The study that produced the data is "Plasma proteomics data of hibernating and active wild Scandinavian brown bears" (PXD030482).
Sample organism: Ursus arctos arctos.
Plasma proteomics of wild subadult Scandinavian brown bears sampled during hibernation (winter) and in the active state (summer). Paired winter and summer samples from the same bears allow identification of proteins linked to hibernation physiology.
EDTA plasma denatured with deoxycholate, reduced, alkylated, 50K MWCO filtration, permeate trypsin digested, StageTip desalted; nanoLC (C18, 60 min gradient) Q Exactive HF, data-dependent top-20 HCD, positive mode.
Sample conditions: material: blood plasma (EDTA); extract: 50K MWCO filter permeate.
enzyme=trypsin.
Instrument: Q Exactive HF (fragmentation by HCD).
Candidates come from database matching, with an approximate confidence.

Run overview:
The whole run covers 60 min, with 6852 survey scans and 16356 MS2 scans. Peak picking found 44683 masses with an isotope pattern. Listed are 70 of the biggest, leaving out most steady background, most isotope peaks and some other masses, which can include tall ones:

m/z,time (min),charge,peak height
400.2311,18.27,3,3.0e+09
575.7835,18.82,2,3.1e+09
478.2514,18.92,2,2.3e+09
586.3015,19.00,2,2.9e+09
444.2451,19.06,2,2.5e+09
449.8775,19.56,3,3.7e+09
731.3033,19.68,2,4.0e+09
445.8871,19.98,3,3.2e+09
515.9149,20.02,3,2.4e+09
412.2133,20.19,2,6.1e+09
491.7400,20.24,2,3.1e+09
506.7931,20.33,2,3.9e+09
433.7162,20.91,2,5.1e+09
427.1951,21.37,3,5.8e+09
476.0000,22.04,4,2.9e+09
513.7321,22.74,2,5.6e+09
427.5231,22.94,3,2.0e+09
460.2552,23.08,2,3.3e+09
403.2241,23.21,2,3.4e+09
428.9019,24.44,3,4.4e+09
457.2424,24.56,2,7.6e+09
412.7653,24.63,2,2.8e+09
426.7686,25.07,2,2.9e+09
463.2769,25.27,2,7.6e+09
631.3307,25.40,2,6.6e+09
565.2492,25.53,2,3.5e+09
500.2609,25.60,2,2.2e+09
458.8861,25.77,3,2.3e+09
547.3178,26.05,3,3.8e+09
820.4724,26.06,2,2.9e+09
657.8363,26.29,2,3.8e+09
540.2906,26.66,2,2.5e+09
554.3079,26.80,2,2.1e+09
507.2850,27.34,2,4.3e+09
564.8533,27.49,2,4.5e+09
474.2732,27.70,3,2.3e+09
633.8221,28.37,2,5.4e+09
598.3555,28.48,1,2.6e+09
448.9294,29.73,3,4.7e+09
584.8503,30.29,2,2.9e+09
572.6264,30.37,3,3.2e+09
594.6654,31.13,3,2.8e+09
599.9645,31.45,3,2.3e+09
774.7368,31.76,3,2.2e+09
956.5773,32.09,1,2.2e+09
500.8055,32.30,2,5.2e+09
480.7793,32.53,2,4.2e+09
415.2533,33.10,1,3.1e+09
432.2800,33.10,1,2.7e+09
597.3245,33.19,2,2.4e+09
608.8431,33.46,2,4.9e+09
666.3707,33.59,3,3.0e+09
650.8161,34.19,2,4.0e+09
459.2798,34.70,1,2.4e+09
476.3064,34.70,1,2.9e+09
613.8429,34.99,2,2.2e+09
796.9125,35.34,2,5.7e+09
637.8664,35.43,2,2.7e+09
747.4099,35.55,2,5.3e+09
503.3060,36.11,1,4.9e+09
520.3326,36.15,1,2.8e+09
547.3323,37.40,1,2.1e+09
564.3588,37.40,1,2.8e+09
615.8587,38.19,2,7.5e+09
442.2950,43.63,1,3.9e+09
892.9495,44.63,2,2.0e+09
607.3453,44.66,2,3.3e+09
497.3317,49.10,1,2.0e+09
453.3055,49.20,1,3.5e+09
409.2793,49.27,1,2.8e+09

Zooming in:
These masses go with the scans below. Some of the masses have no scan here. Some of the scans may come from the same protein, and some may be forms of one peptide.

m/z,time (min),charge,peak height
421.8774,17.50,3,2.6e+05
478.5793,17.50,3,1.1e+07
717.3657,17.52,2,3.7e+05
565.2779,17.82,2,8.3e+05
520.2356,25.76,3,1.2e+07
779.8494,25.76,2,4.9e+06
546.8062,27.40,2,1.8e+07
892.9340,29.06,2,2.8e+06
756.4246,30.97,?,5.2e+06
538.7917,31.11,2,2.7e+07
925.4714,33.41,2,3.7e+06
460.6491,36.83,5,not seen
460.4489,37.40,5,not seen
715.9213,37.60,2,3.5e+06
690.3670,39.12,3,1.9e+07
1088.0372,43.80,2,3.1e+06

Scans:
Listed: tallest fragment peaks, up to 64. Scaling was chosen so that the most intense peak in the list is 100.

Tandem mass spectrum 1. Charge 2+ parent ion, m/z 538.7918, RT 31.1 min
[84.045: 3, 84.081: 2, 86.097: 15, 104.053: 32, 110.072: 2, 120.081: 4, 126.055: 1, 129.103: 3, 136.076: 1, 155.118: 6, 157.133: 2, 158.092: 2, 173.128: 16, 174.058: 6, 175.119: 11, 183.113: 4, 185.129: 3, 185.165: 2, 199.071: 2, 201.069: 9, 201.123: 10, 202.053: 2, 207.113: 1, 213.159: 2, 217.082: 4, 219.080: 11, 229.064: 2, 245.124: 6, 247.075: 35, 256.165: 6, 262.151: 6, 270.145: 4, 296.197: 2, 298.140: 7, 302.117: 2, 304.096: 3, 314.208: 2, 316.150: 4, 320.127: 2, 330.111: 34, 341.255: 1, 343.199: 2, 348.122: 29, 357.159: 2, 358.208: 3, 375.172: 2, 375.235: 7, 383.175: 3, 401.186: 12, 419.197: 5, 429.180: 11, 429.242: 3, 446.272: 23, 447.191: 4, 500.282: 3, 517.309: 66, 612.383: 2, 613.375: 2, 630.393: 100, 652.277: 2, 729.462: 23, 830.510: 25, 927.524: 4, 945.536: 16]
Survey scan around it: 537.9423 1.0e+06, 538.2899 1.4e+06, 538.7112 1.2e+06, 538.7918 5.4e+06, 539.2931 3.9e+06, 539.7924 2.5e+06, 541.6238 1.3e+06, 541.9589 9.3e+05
Top hit: MDTVIAALSR
Est. probability: 0.99
Fragment assignments:
86.097	L/I immonium
104.053	M immonium
157.133	internal-IA-CO
158.092	y1-NH3
173.128	internal-TV-CO
175.119	y1
183.113	internal-TV-H2O
185.129	internal-IA
185.165	internal-VI-CO
199.071	internal-DT-H2O
201.123	internal-TV
213.159	internal-VI
217.082	internal-DT
219.080	a2
229.064	b2-H2O
245.124	y2-NH3
247.075	b2
256.165	internal-IAA
262.151	y2
296.197	internal-TVI-H2O
298.140	internal-DTV-H2O
314.208	internal-TVI
316.150	internal-DTV
320.127	a3
330.111	b3-H2O
343.199	internal-AALS
348.122	b3
358.208	y3-NH3
375.235	y3
419.197	a4
429.180	b4-H2O
429.242	y4-NH3
446.272	y4
447.191	b4
500.282	y5-NH3
517.309	y5
612.383	y6-H2O
630.393	y6
729.462	y7
830.510	y8
927.524	y9-H2O
945.536	y9

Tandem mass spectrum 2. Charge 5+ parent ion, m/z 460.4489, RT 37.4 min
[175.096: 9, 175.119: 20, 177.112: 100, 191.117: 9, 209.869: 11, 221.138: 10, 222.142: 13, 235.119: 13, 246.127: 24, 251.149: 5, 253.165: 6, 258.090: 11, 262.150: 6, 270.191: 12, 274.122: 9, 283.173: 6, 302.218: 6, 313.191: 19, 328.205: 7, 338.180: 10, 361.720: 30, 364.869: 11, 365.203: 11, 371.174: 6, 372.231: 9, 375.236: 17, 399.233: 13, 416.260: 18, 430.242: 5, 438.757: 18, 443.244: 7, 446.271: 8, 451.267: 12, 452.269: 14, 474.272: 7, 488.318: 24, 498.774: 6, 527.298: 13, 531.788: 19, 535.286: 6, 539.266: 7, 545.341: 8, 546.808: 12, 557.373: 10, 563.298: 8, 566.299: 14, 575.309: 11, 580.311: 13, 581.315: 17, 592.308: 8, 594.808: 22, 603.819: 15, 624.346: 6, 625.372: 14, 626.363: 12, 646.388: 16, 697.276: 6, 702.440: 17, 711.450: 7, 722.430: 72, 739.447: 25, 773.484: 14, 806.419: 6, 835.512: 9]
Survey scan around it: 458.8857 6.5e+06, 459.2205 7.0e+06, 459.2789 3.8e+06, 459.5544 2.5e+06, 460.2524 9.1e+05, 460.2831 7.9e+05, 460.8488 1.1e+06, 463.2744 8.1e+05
Top hit: RLEQVLHADSGPC(cam)LPHLLSR
Est. probability: 0.99
Fragment assignments:
175.119	y1
191.117	b3-H2O²⁺
235.119	internal-PH
246.127	internal-C(cam)L-CO
251.149	internal-LH
253.165	b2-NH3
258.090	internal-PC(cam)
262.150	y2
270.191	b2
274.122	internal-C(cam)L
313.191	y5²⁺
361.720	y6²⁺
364.869	y9³⁺
365.203	y9³⁺ isotope
371.174	internal-PC(cam)L
375.236	y3
399.233	b3
430.242	b7-NH3²⁺
438.757	b7²⁺
451.267	internal-HLLS
474.272	b8²⁺
488.318	y4
527.298	b4
531.788	b9²⁺
546.808	y9²⁺
566.299	b10-H2O²⁺
575.309	b10²⁺
594.808	b11-H2O²⁺
603.819	b11²⁺
625.372	y5
626.363	b5
711.450	a6
722.430	y6
739.447	b6
835.512	y7

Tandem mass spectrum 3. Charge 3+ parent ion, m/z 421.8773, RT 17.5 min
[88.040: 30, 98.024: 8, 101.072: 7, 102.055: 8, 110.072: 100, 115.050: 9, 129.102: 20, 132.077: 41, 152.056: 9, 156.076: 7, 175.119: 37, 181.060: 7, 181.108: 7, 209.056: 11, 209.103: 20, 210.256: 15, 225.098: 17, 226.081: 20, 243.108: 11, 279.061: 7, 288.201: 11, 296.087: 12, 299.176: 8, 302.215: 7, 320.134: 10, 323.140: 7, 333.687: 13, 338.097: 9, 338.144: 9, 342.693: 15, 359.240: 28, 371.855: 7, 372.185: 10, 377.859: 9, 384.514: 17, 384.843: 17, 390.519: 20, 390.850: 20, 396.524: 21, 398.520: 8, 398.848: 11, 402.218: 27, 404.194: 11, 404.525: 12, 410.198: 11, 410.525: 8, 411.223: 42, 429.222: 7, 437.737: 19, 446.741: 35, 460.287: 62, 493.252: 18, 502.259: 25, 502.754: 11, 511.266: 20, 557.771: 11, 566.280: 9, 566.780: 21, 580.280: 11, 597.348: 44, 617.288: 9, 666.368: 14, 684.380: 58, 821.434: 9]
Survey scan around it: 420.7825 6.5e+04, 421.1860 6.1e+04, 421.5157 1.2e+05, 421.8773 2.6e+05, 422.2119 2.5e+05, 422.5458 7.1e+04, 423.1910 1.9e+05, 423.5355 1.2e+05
Top hit: NQEAHSHTALR
Est. probability: 0.99
Fragment assignments:
101.072	Q immonium
102.055	E immonium
110.072	H immonium
175.119	y1
181.108	internal-AH-CO
209.103	internal-AH
225.098	b2-H2O
226.081	b2-NH3
243.108	b2
288.201	y2
299.176	y5²⁺
320.134	internal-EAH-H2O
333.687	y6-H2O²⁺
338.144	internal-EAH
342.693	y6²⁺
359.240	y3
402.218	y7-H2O²⁺
411.223	y7²⁺
437.737	y8-H2O²⁺
446.741	y8²⁺
460.287	y4
502.259	y9-H2O²⁺
502.754	y9-NH3²⁺
511.266	y9²⁺
566.280	y10-H2O²⁺
566.780	y10-NH3²⁺
597.348	y5
666.368	y6-H2O
684.380	y6
821.434	y7

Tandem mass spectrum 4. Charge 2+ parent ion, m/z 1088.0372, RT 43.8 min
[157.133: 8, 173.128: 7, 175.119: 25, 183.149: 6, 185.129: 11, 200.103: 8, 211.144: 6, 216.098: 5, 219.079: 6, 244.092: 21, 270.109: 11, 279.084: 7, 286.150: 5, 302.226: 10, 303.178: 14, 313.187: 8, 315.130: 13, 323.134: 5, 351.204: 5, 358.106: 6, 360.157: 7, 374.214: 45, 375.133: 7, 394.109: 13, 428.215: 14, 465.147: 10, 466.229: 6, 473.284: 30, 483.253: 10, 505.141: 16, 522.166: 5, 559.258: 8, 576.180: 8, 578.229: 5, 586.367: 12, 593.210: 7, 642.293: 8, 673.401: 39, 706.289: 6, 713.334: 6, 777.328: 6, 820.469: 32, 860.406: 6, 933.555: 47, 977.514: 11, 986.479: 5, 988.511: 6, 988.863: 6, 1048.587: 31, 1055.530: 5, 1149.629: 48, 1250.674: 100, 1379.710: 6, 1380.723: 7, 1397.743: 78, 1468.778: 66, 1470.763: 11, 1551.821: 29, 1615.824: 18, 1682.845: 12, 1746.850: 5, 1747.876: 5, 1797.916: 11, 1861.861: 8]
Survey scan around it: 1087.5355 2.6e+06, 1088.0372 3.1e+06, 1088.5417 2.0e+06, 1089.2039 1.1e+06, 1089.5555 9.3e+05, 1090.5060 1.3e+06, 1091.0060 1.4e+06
Top hit: LAQDMM(ox)AFTTDLFSLVAQR selected as M+1
Est. probability: 0.99
Fragment assignments:
157.133	a2
175.119	y1
185.129	b2
200.103	internal-AQ
216.098	internal-QD-CO
219.079	internal-M(ox)A
244.092	internal-QD
279.084	internal-MM(ox)
286.150	y2-NH3
303.178	y2
313.187	b3
315.130	internal-AQD
374.214	y3
375.133	internal-QDM
394.109	internal-DMM(ox)
428.215	b4
465.147	internal-DMM(ox)A
473.284	y4
522.166	internal-QDMM(ox)
559.258	b5
586.367	y5
642.293	b6-CH4SO
673.401	y6
706.289	b6
713.334	b7-CH4SO
777.328	b7
820.469	y7
933.555	y8
986.479	y17-H2O²⁺
1048.587	y9
1055.530	parent-CH4SO²⁺
1149.629	y10
1250.674	y11
1380.723	y12-NH3
1397.743	y12
1468.778	y13
1551.821	y14-CH4SO
1615.824	y14
1746.850	y15

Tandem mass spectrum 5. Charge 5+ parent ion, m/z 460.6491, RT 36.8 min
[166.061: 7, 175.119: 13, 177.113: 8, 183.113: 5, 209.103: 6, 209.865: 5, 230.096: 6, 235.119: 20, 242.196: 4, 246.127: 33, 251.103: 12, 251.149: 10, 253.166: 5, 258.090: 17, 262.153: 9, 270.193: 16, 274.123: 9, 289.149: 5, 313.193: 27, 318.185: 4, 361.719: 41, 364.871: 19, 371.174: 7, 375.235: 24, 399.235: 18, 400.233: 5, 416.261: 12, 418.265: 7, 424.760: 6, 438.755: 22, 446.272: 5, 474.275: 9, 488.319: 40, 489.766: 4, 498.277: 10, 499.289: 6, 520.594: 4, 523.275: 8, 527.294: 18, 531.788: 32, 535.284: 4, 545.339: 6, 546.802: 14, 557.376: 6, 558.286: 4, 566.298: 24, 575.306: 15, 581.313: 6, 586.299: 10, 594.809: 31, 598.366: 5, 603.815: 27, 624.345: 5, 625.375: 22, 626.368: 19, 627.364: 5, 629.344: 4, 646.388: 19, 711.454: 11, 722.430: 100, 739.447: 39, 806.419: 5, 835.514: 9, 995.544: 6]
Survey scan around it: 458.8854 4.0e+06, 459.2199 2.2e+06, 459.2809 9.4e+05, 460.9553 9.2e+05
Top hit: RLEQVLHADSGPC(cam)LPHLLSR selected as M+1
Est. probability: 0.99
Fragment assignments:
175.119	y1
209.103	internal-HA
230.096	internal-PC(cam)-CO
235.119	internal-PH
242.196	a2
246.127	internal-C(cam)L-CO
251.149	internal-LH
253.166	b2-NH3
258.090	internal-PC(cam)
262.153	y2
270.193	b2
274.123	internal-C(cam)L
313.193	y5²⁺
361.719	y6²⁺
364.871	y9³⁺
371.174	internal-PC(cam)L
375.235	y3
399.235	b3
418.265	y7²⁺
438.755	b7²⁺
474.275	b8²⁺
488.319	y4
489.766	y8-NH3²⁺
498.277	y8²⁺
520.594	y14³⁺
523.275	b9-NH3²⁺
527.294	b4
531.788	b9²⁺
546.802	y9²⁺
558.286	y15³⁺
566.298	b10-H2O²⁺
575.306	b10²⁺
594.809	b11-H2O²⁺
598.366	a5
603.815	b11²⁺
625.375	y5
626.368	b5
711.454	a6
722.430	y6
739.447	b6
835.514	y7
995.544	y8

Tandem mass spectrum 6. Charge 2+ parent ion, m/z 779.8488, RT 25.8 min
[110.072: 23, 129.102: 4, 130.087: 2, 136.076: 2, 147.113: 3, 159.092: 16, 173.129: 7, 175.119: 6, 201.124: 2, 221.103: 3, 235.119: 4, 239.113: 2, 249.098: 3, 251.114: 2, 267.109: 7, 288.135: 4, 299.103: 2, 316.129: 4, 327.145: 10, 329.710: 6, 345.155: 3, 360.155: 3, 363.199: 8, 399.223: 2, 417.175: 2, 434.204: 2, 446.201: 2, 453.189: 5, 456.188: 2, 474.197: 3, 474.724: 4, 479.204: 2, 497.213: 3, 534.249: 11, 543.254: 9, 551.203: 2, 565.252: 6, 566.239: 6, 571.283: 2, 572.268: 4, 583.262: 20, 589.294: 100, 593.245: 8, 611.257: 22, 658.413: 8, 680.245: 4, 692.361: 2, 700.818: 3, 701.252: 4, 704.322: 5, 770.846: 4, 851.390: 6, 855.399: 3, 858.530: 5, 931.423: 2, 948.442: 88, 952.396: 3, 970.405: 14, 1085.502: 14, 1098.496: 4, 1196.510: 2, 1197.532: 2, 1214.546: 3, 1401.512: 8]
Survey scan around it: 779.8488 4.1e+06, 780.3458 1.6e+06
Top hit: GTWEHPFDPESTR
Est. probability: 0.99
Fragment assignments:
110.072	H immonium
159.092	W immonium
175.119	y1
235.119	internal-HP
239.113	internal-EH-CO
249.098	internal-EH-H2O
267.109	internal-EH
288.135	internal-TW
316.129	internal-WE
327.145	b3-H2O
345.155	b3
360.155	internal-PFD
363.199	y3
417.175	internal-TWE
446.201	a4
453.189	internal-WEH
456.188	b4-H2O
474.197	b4
474.724	y8²⁺
497.213	internal-HPFD
534.249	y9-H2O²⁺
543.254	y9²⁺
571.283	y5-H2O
572.268	y5-NH3
583.262	a5
589.294	y5
593.245	b5-H2O
611.257	b5
700.818	y11²⁺
704.322	y6
770.846	parent-H2O²⁺
851.390	y7
931.423	y8-NH3
948.442	y8
952.396	b8-H2O
970.405	b8
1085.502	y9
1196.510	b10
1214.546	y10

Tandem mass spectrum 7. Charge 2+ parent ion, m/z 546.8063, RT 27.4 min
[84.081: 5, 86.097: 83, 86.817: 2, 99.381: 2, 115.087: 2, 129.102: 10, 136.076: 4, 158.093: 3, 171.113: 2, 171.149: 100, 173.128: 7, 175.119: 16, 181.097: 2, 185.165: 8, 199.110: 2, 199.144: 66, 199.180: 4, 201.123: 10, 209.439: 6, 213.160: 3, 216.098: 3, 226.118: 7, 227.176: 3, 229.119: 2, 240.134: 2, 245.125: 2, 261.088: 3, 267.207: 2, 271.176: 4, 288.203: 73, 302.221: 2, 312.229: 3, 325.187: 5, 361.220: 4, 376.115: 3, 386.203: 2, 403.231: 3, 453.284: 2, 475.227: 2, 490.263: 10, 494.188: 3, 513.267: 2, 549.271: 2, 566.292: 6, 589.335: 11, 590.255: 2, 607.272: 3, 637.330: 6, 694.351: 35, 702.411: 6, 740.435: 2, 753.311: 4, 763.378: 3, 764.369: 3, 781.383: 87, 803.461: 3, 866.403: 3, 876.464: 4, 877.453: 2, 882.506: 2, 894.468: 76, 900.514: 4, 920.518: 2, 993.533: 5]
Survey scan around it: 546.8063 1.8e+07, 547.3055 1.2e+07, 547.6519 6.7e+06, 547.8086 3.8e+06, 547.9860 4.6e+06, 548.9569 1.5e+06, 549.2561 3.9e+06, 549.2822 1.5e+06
Top hit: VVISGAYDLR
Est. probability: 0.99
Fragment assignments:
86.097	L/I immonium
136.076	Y immonium
158.093	y1-NH3
171.149	a2
173.128	internal-IS-CO
175.119	y1
185.165	internal-VI-CO
199.144	b2
201.123	internal-IS
213.160	internal-VI
216.098	internal-SGA
229.119	internal-DL
271.176	y2-NH3
288.203	y2
312.229	b3
386.203	y3-NH3
403.231	y3
549.271	y4-NH3
566.292	y4
637.330	y5
694.351	y6
763.378	y7-H2O
781.383	y7
876.464	y8-H2O
894.468	y8
993.533	y9
Probable second peptide in the scan: KVPQVSTPTLVEVSR [z=3] - y3 361.220, b4 453.284, y4 490.263, y6 702.411, y7 803.461, y8 900.514

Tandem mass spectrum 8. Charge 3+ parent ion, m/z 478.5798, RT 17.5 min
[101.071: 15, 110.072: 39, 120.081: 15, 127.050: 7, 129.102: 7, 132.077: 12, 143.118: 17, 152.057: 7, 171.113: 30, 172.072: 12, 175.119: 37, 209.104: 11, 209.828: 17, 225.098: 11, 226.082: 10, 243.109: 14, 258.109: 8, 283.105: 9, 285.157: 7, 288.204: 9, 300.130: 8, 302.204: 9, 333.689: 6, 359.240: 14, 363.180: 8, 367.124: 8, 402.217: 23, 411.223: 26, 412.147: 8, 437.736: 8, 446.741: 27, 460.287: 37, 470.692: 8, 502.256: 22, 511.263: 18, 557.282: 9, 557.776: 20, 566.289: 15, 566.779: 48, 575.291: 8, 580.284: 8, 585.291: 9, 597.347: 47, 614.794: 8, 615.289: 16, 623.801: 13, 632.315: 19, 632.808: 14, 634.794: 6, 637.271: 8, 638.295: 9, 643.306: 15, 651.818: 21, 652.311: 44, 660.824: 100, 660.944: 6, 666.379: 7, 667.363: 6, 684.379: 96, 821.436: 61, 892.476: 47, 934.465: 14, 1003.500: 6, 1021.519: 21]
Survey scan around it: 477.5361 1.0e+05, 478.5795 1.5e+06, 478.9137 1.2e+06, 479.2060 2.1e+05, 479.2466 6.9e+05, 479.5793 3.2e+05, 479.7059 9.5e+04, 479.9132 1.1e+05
Compared with scan 3, this peptide measures about 170.11 Da heavier. The two peak together, so the shorter may have broken off the longer in the ion source. Recurring here: that scan's y3, y4, y5, y6, y7, y7²⁺, y8²⁺ and y9²⁺.
Top hit: LGNQEAHSHTALR
Est. probability: 0.99
Fragment assignments:
101.071	Q immonium
110.072	H immonium
143.118	a2
171.113	b2
172.072	internal-GN
175.119	y1
209.104	internal-AH
225.098	internal-HS
243.109	internal-NQ
258.109	internal-QE
285.157	b3
288.204	y2
300.130	internal-GNQ
333.689	y6-H2O²⁺
359.240	y3
402.217	y7-H2O²⁺
411.223	y7²⁺
437.736	y8-H2O²⁺
446.741	y8²⁺
460.287	y4
502.256	y9-H2O²⁺
511.263	y9²⁺
566.289	y10-H2O²⁺
566.779	y10-NH3²⁺
575.291	y10²⁺
597.347	y5
623.801	y11-NH3²⁺
632.315	y11²⁺
651.818	y12-H2O²⁺
652.311	y12-NH3²⁺
660.824	y12²⁺
684.379	y6
821.436	y7
892.476	y8
1003.500	y9-H2O
1021.519	y9

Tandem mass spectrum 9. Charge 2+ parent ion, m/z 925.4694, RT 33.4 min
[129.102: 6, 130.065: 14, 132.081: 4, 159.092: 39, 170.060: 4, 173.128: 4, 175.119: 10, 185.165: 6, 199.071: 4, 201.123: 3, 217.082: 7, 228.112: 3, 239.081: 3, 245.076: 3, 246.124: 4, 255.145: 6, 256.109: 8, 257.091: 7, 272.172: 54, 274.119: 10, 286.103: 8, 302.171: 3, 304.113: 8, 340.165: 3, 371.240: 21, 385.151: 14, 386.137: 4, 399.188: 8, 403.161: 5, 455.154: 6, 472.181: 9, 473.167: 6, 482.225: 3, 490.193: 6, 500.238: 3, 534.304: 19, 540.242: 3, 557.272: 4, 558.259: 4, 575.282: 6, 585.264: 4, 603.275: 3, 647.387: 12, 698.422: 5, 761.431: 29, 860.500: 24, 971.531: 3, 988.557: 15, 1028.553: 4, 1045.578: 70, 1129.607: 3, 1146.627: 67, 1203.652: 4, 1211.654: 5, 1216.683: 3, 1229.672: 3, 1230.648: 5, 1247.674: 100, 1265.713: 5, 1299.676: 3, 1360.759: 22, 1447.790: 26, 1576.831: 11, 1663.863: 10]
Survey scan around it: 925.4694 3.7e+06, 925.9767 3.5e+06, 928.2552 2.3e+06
Top hit: WSESLTTGQVNLYVPR
Est. probability: 0.90
Fragment assignments:
159.092	W immonium
173.128	internal-SL-CO
175.119	y1
199.071	internal-SE-H2O
201.123	internal-SL
217.082	internal-SE
246.124	a2
255.145	y2-NH3
256.109	b2-H2O
272.172	y2
274.119	b2
286.103	internal-SES-H2O
302.171	internal-SLT
304.113	internal-SES
371.240	y3
385.151	b3-H2O
403.161	b3
472.181	b4-H2O
490.193	b4
534.304	y4
575.282	a5
585.264	b5-H2O
603.275	b5
647.387	y5
761.431	y6
860.500	y7
971.531	y8-NH3
988.557	y8
1028.553	y9-NH3
1045.578	y9
1129.607	y10-NH3
1146.627	y10
1229.672	y11-H2O
1230.648	y11-NH3
1247.674	y11
1360.759	y12
1447.790	y13
1576.831	y14
1663.863	y15

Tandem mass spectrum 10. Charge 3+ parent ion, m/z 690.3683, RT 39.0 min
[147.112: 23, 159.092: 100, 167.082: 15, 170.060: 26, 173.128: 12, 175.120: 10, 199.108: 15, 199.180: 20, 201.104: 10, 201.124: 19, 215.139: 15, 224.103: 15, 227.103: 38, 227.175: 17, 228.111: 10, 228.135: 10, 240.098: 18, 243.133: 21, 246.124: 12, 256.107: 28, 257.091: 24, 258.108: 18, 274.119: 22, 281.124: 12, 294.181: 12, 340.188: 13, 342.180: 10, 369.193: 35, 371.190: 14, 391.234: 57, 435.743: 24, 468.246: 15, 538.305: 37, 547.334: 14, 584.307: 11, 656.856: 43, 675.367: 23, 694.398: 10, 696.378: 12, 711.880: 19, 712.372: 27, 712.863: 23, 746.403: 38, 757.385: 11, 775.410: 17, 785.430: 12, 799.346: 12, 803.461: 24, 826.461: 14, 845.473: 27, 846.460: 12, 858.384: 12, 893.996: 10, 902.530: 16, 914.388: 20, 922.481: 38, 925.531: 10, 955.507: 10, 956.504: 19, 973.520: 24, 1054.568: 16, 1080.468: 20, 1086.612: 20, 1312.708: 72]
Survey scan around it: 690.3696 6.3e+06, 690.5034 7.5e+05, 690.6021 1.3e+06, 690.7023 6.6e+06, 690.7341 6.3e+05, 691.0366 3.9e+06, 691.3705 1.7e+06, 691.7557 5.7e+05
Top hit: WSLLEQPEIQVAHFPFK
Est. probability: 0.99
Fragment assignments:
147.112	y1
159.092	W immonium
173.128	internal-SL-CO
199.108	internal-PE-CO
199.180	internal-LL-CO
201.124	internal-SL
215.139	internal-LE-CO
227.103	internal-PE
227.175	internal-LL
228.135	internal-QV
240.098	internal-EQ-H2O
243.133	internal-LE
246.124	a2
256.107	b2-H2O
258.108	internal-EQ
274.119	b2
294.181	y2
340.188	internal-PEI
369.193	b3-H2O
371.190	internal-LEQ
391.234	y3
468.246	internal-LEQP
538.305	y4
656.856	y11²⁺
675.367	y5
711.880	y12-H2O²⁺
712.372	y12-NH3²⁺
746.403	y6
757.385	b6
845.473	y7
956.504	y8-NH3
973.520	y8
1086.612	y9
1312.708	y11

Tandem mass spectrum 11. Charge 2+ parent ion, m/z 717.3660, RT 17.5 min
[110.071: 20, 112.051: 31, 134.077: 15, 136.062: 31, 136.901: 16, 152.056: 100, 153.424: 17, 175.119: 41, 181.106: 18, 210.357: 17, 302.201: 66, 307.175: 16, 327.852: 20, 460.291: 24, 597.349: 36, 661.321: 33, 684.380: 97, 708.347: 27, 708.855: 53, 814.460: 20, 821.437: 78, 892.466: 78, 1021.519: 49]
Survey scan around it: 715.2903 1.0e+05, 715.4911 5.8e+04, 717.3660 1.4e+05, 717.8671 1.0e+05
Same neutral mass as scan 8, in a different charge state and at about the same time. Shared peaks include that scan's y1, y4, y5, y6, y7, y8 and y9.
Top hit: LGNQEAHSHTALR
Est. probability: 0.99
Fragment assignments:
110.071	H immonium
175.119	y1
460.291	y4
597.349	y5
684.380	y6
708.855	parent-NH3²⁺
821.437	y7
892.466	y8
1021.519	y9

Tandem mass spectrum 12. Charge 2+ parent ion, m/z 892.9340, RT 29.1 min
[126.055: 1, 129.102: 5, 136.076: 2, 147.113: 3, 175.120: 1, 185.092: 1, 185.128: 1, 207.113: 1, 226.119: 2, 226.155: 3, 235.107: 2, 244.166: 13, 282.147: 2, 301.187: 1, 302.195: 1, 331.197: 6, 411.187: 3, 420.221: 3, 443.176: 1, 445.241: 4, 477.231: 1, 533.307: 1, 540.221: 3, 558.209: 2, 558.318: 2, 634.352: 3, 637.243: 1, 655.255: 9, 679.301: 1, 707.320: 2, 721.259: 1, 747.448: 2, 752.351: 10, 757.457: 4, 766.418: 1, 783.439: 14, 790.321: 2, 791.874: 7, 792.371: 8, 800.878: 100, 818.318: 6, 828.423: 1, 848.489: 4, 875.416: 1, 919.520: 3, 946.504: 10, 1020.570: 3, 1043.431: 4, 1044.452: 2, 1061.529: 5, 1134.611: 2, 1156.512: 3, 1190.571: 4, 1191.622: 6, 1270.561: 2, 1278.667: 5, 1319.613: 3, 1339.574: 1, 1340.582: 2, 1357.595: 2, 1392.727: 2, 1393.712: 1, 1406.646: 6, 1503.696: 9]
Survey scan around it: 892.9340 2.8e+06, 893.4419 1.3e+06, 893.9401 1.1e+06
Top hit: LAPPSEEDYPQLNSPK
Est. probability: 0.90
Fragment assignments:
129.102	y1-H2O
136.076	Y immonium
147.113	y1
185.092	internal-PS
185.128	b2
226.119	internal-PQ
226.155	y2-H2O
244.166	y2
282.147	internal-PPS
331.197	y3
411.187	internal-PPSE
443.176	internal-PSEE
445.241	y4
558.318	y5
655.255	internal-PPSEED
752.351	y13²⁺
783.439	y7
791.874	y14-H2O²⁺
792.371	y14-NH3²⁺
800.878	y14²⁺
946.504	y8
1061.529	y9
1190.571	y10
1319.613	y11
1406.646	y12
1503.696	y13

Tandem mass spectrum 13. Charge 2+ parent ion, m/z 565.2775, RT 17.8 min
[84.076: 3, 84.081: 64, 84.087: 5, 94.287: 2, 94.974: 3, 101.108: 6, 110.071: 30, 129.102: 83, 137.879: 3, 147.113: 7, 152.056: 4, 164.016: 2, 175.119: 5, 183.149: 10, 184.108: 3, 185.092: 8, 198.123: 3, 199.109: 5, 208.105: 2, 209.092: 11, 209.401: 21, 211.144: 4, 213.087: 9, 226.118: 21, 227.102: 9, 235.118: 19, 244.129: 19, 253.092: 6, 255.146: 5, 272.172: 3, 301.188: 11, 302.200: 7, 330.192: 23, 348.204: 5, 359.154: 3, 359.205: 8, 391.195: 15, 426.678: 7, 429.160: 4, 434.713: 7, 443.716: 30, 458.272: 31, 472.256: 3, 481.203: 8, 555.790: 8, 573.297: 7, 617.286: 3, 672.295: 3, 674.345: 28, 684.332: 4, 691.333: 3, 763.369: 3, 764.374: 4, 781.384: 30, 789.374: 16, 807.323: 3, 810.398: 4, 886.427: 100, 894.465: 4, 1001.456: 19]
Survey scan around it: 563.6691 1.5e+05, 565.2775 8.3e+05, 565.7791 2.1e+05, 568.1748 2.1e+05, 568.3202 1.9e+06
Top hit: KDPDTDVSPR
Est. probability: 0.99
Fragment assignments:
84.081	K-NH3 immonium
101.108	a1
175.119	y1
185.092	internal-SP
213.087	internal-DP
226.118	b2-H2O
227.102	b2-NH3
244.129	b2
255.146	y2-NH3
272.172	y2
359.205	y3
429.160	internal-DPDT
434.713	y8-H2O²⁺
443.716	y8²⁺
458.272	y4
573.297	y5
674.345	y6
789.374	y7
886.427	y8
1001.456	y9

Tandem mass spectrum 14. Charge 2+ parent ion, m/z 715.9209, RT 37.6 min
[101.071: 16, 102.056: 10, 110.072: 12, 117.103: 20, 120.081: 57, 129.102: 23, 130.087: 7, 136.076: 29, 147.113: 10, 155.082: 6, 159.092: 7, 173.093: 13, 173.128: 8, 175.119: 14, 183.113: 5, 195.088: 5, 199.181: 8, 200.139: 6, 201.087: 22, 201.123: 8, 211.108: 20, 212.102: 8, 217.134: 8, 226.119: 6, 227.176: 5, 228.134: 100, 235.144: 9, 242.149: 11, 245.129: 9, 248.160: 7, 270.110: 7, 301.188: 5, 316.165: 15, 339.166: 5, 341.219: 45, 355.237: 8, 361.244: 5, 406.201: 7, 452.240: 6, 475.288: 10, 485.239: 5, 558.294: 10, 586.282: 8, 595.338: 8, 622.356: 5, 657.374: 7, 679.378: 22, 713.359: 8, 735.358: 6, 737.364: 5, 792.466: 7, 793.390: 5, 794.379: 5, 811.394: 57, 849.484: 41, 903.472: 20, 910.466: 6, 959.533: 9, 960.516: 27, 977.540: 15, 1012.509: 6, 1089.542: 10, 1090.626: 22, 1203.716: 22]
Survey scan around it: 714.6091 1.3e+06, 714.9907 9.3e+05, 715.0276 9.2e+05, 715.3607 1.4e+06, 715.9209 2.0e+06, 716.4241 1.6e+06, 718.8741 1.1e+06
Top hit: VQLLQGLGFNLTK
Est. probability: 0.99
Fragment assignments:
101.071	Q immonium
120.081	F immonium
129.102	y1-H2O
130.087	y1-NH3
147.113	y1
199.181	internal-LL-CO
200.139	a2
211.108	b2-NH3
227.176	internal-LL
228.134	b2
242.149	internal-QL
248.160	y2
341.219	b3
355.237	internal-QLL
361.244	y3
475.288	y4
622.356	y5
679.378	y6
792.466	y7
849.484	y8
959.533	y9-H2O
960.516	y9-NH3
977.540	y9
1090.626	y10
1203.716	y11

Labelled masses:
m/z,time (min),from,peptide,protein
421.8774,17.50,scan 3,NQEAHSHTALR,SERPINF2
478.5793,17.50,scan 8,LGNQEAHSHTALR,SERPINF2
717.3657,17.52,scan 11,LGNQEAHSHTALR,SERPINF2
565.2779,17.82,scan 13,KDPDTDVSPR,Serpina6
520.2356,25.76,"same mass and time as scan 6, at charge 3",GTWEHPFDPESTR,Serpina6
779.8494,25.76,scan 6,GTWEHPFDPESTR,Serpina6
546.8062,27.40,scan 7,VVISGAYDLR,Serpina6
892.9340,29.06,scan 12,LAPPSEEDYPQLNSPK,SERPINF2
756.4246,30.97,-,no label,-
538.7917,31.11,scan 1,MDTVIAALSR,Serpina6
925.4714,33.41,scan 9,WSESLTTGQVNLYVPR,Serpina6
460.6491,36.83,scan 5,RLEQVLHADSGPC(cam)LPHLLSR selected as M+1,SERPINF2
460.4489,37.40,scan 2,RLEQVLHADSGPC(cam)LPHLLSR,SERPINF2
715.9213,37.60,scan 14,VQLLQGLGFNLTK,Serpina6
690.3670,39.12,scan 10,WSLLEQPEIQVAHFPFK,SERPINF2
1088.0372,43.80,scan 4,LAQDMM(ox)AFTTDLFSLVAQR selected as M+1,SERPINF2

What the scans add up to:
- Scans 1, 6, 7, 9, 13 and 14: 6 peptides of Corticosteroid-binding globulin (Serpina6, B2D1U1, Ursus arctos). These scans cover residues 23-32, 86-98, 205-217, 273-282 and 288-313 of its 405 residues.
- Scans 2, 3, 4, 5, 8, 10, 11 and 12: 6 peptides of Serpin family F member 2 (SERPINF2, A0A452RKW1, Ursus americanus). These scans cover residues 52-64, 82-100, 131-150, 277-293 and 476-491 of its 491 residues.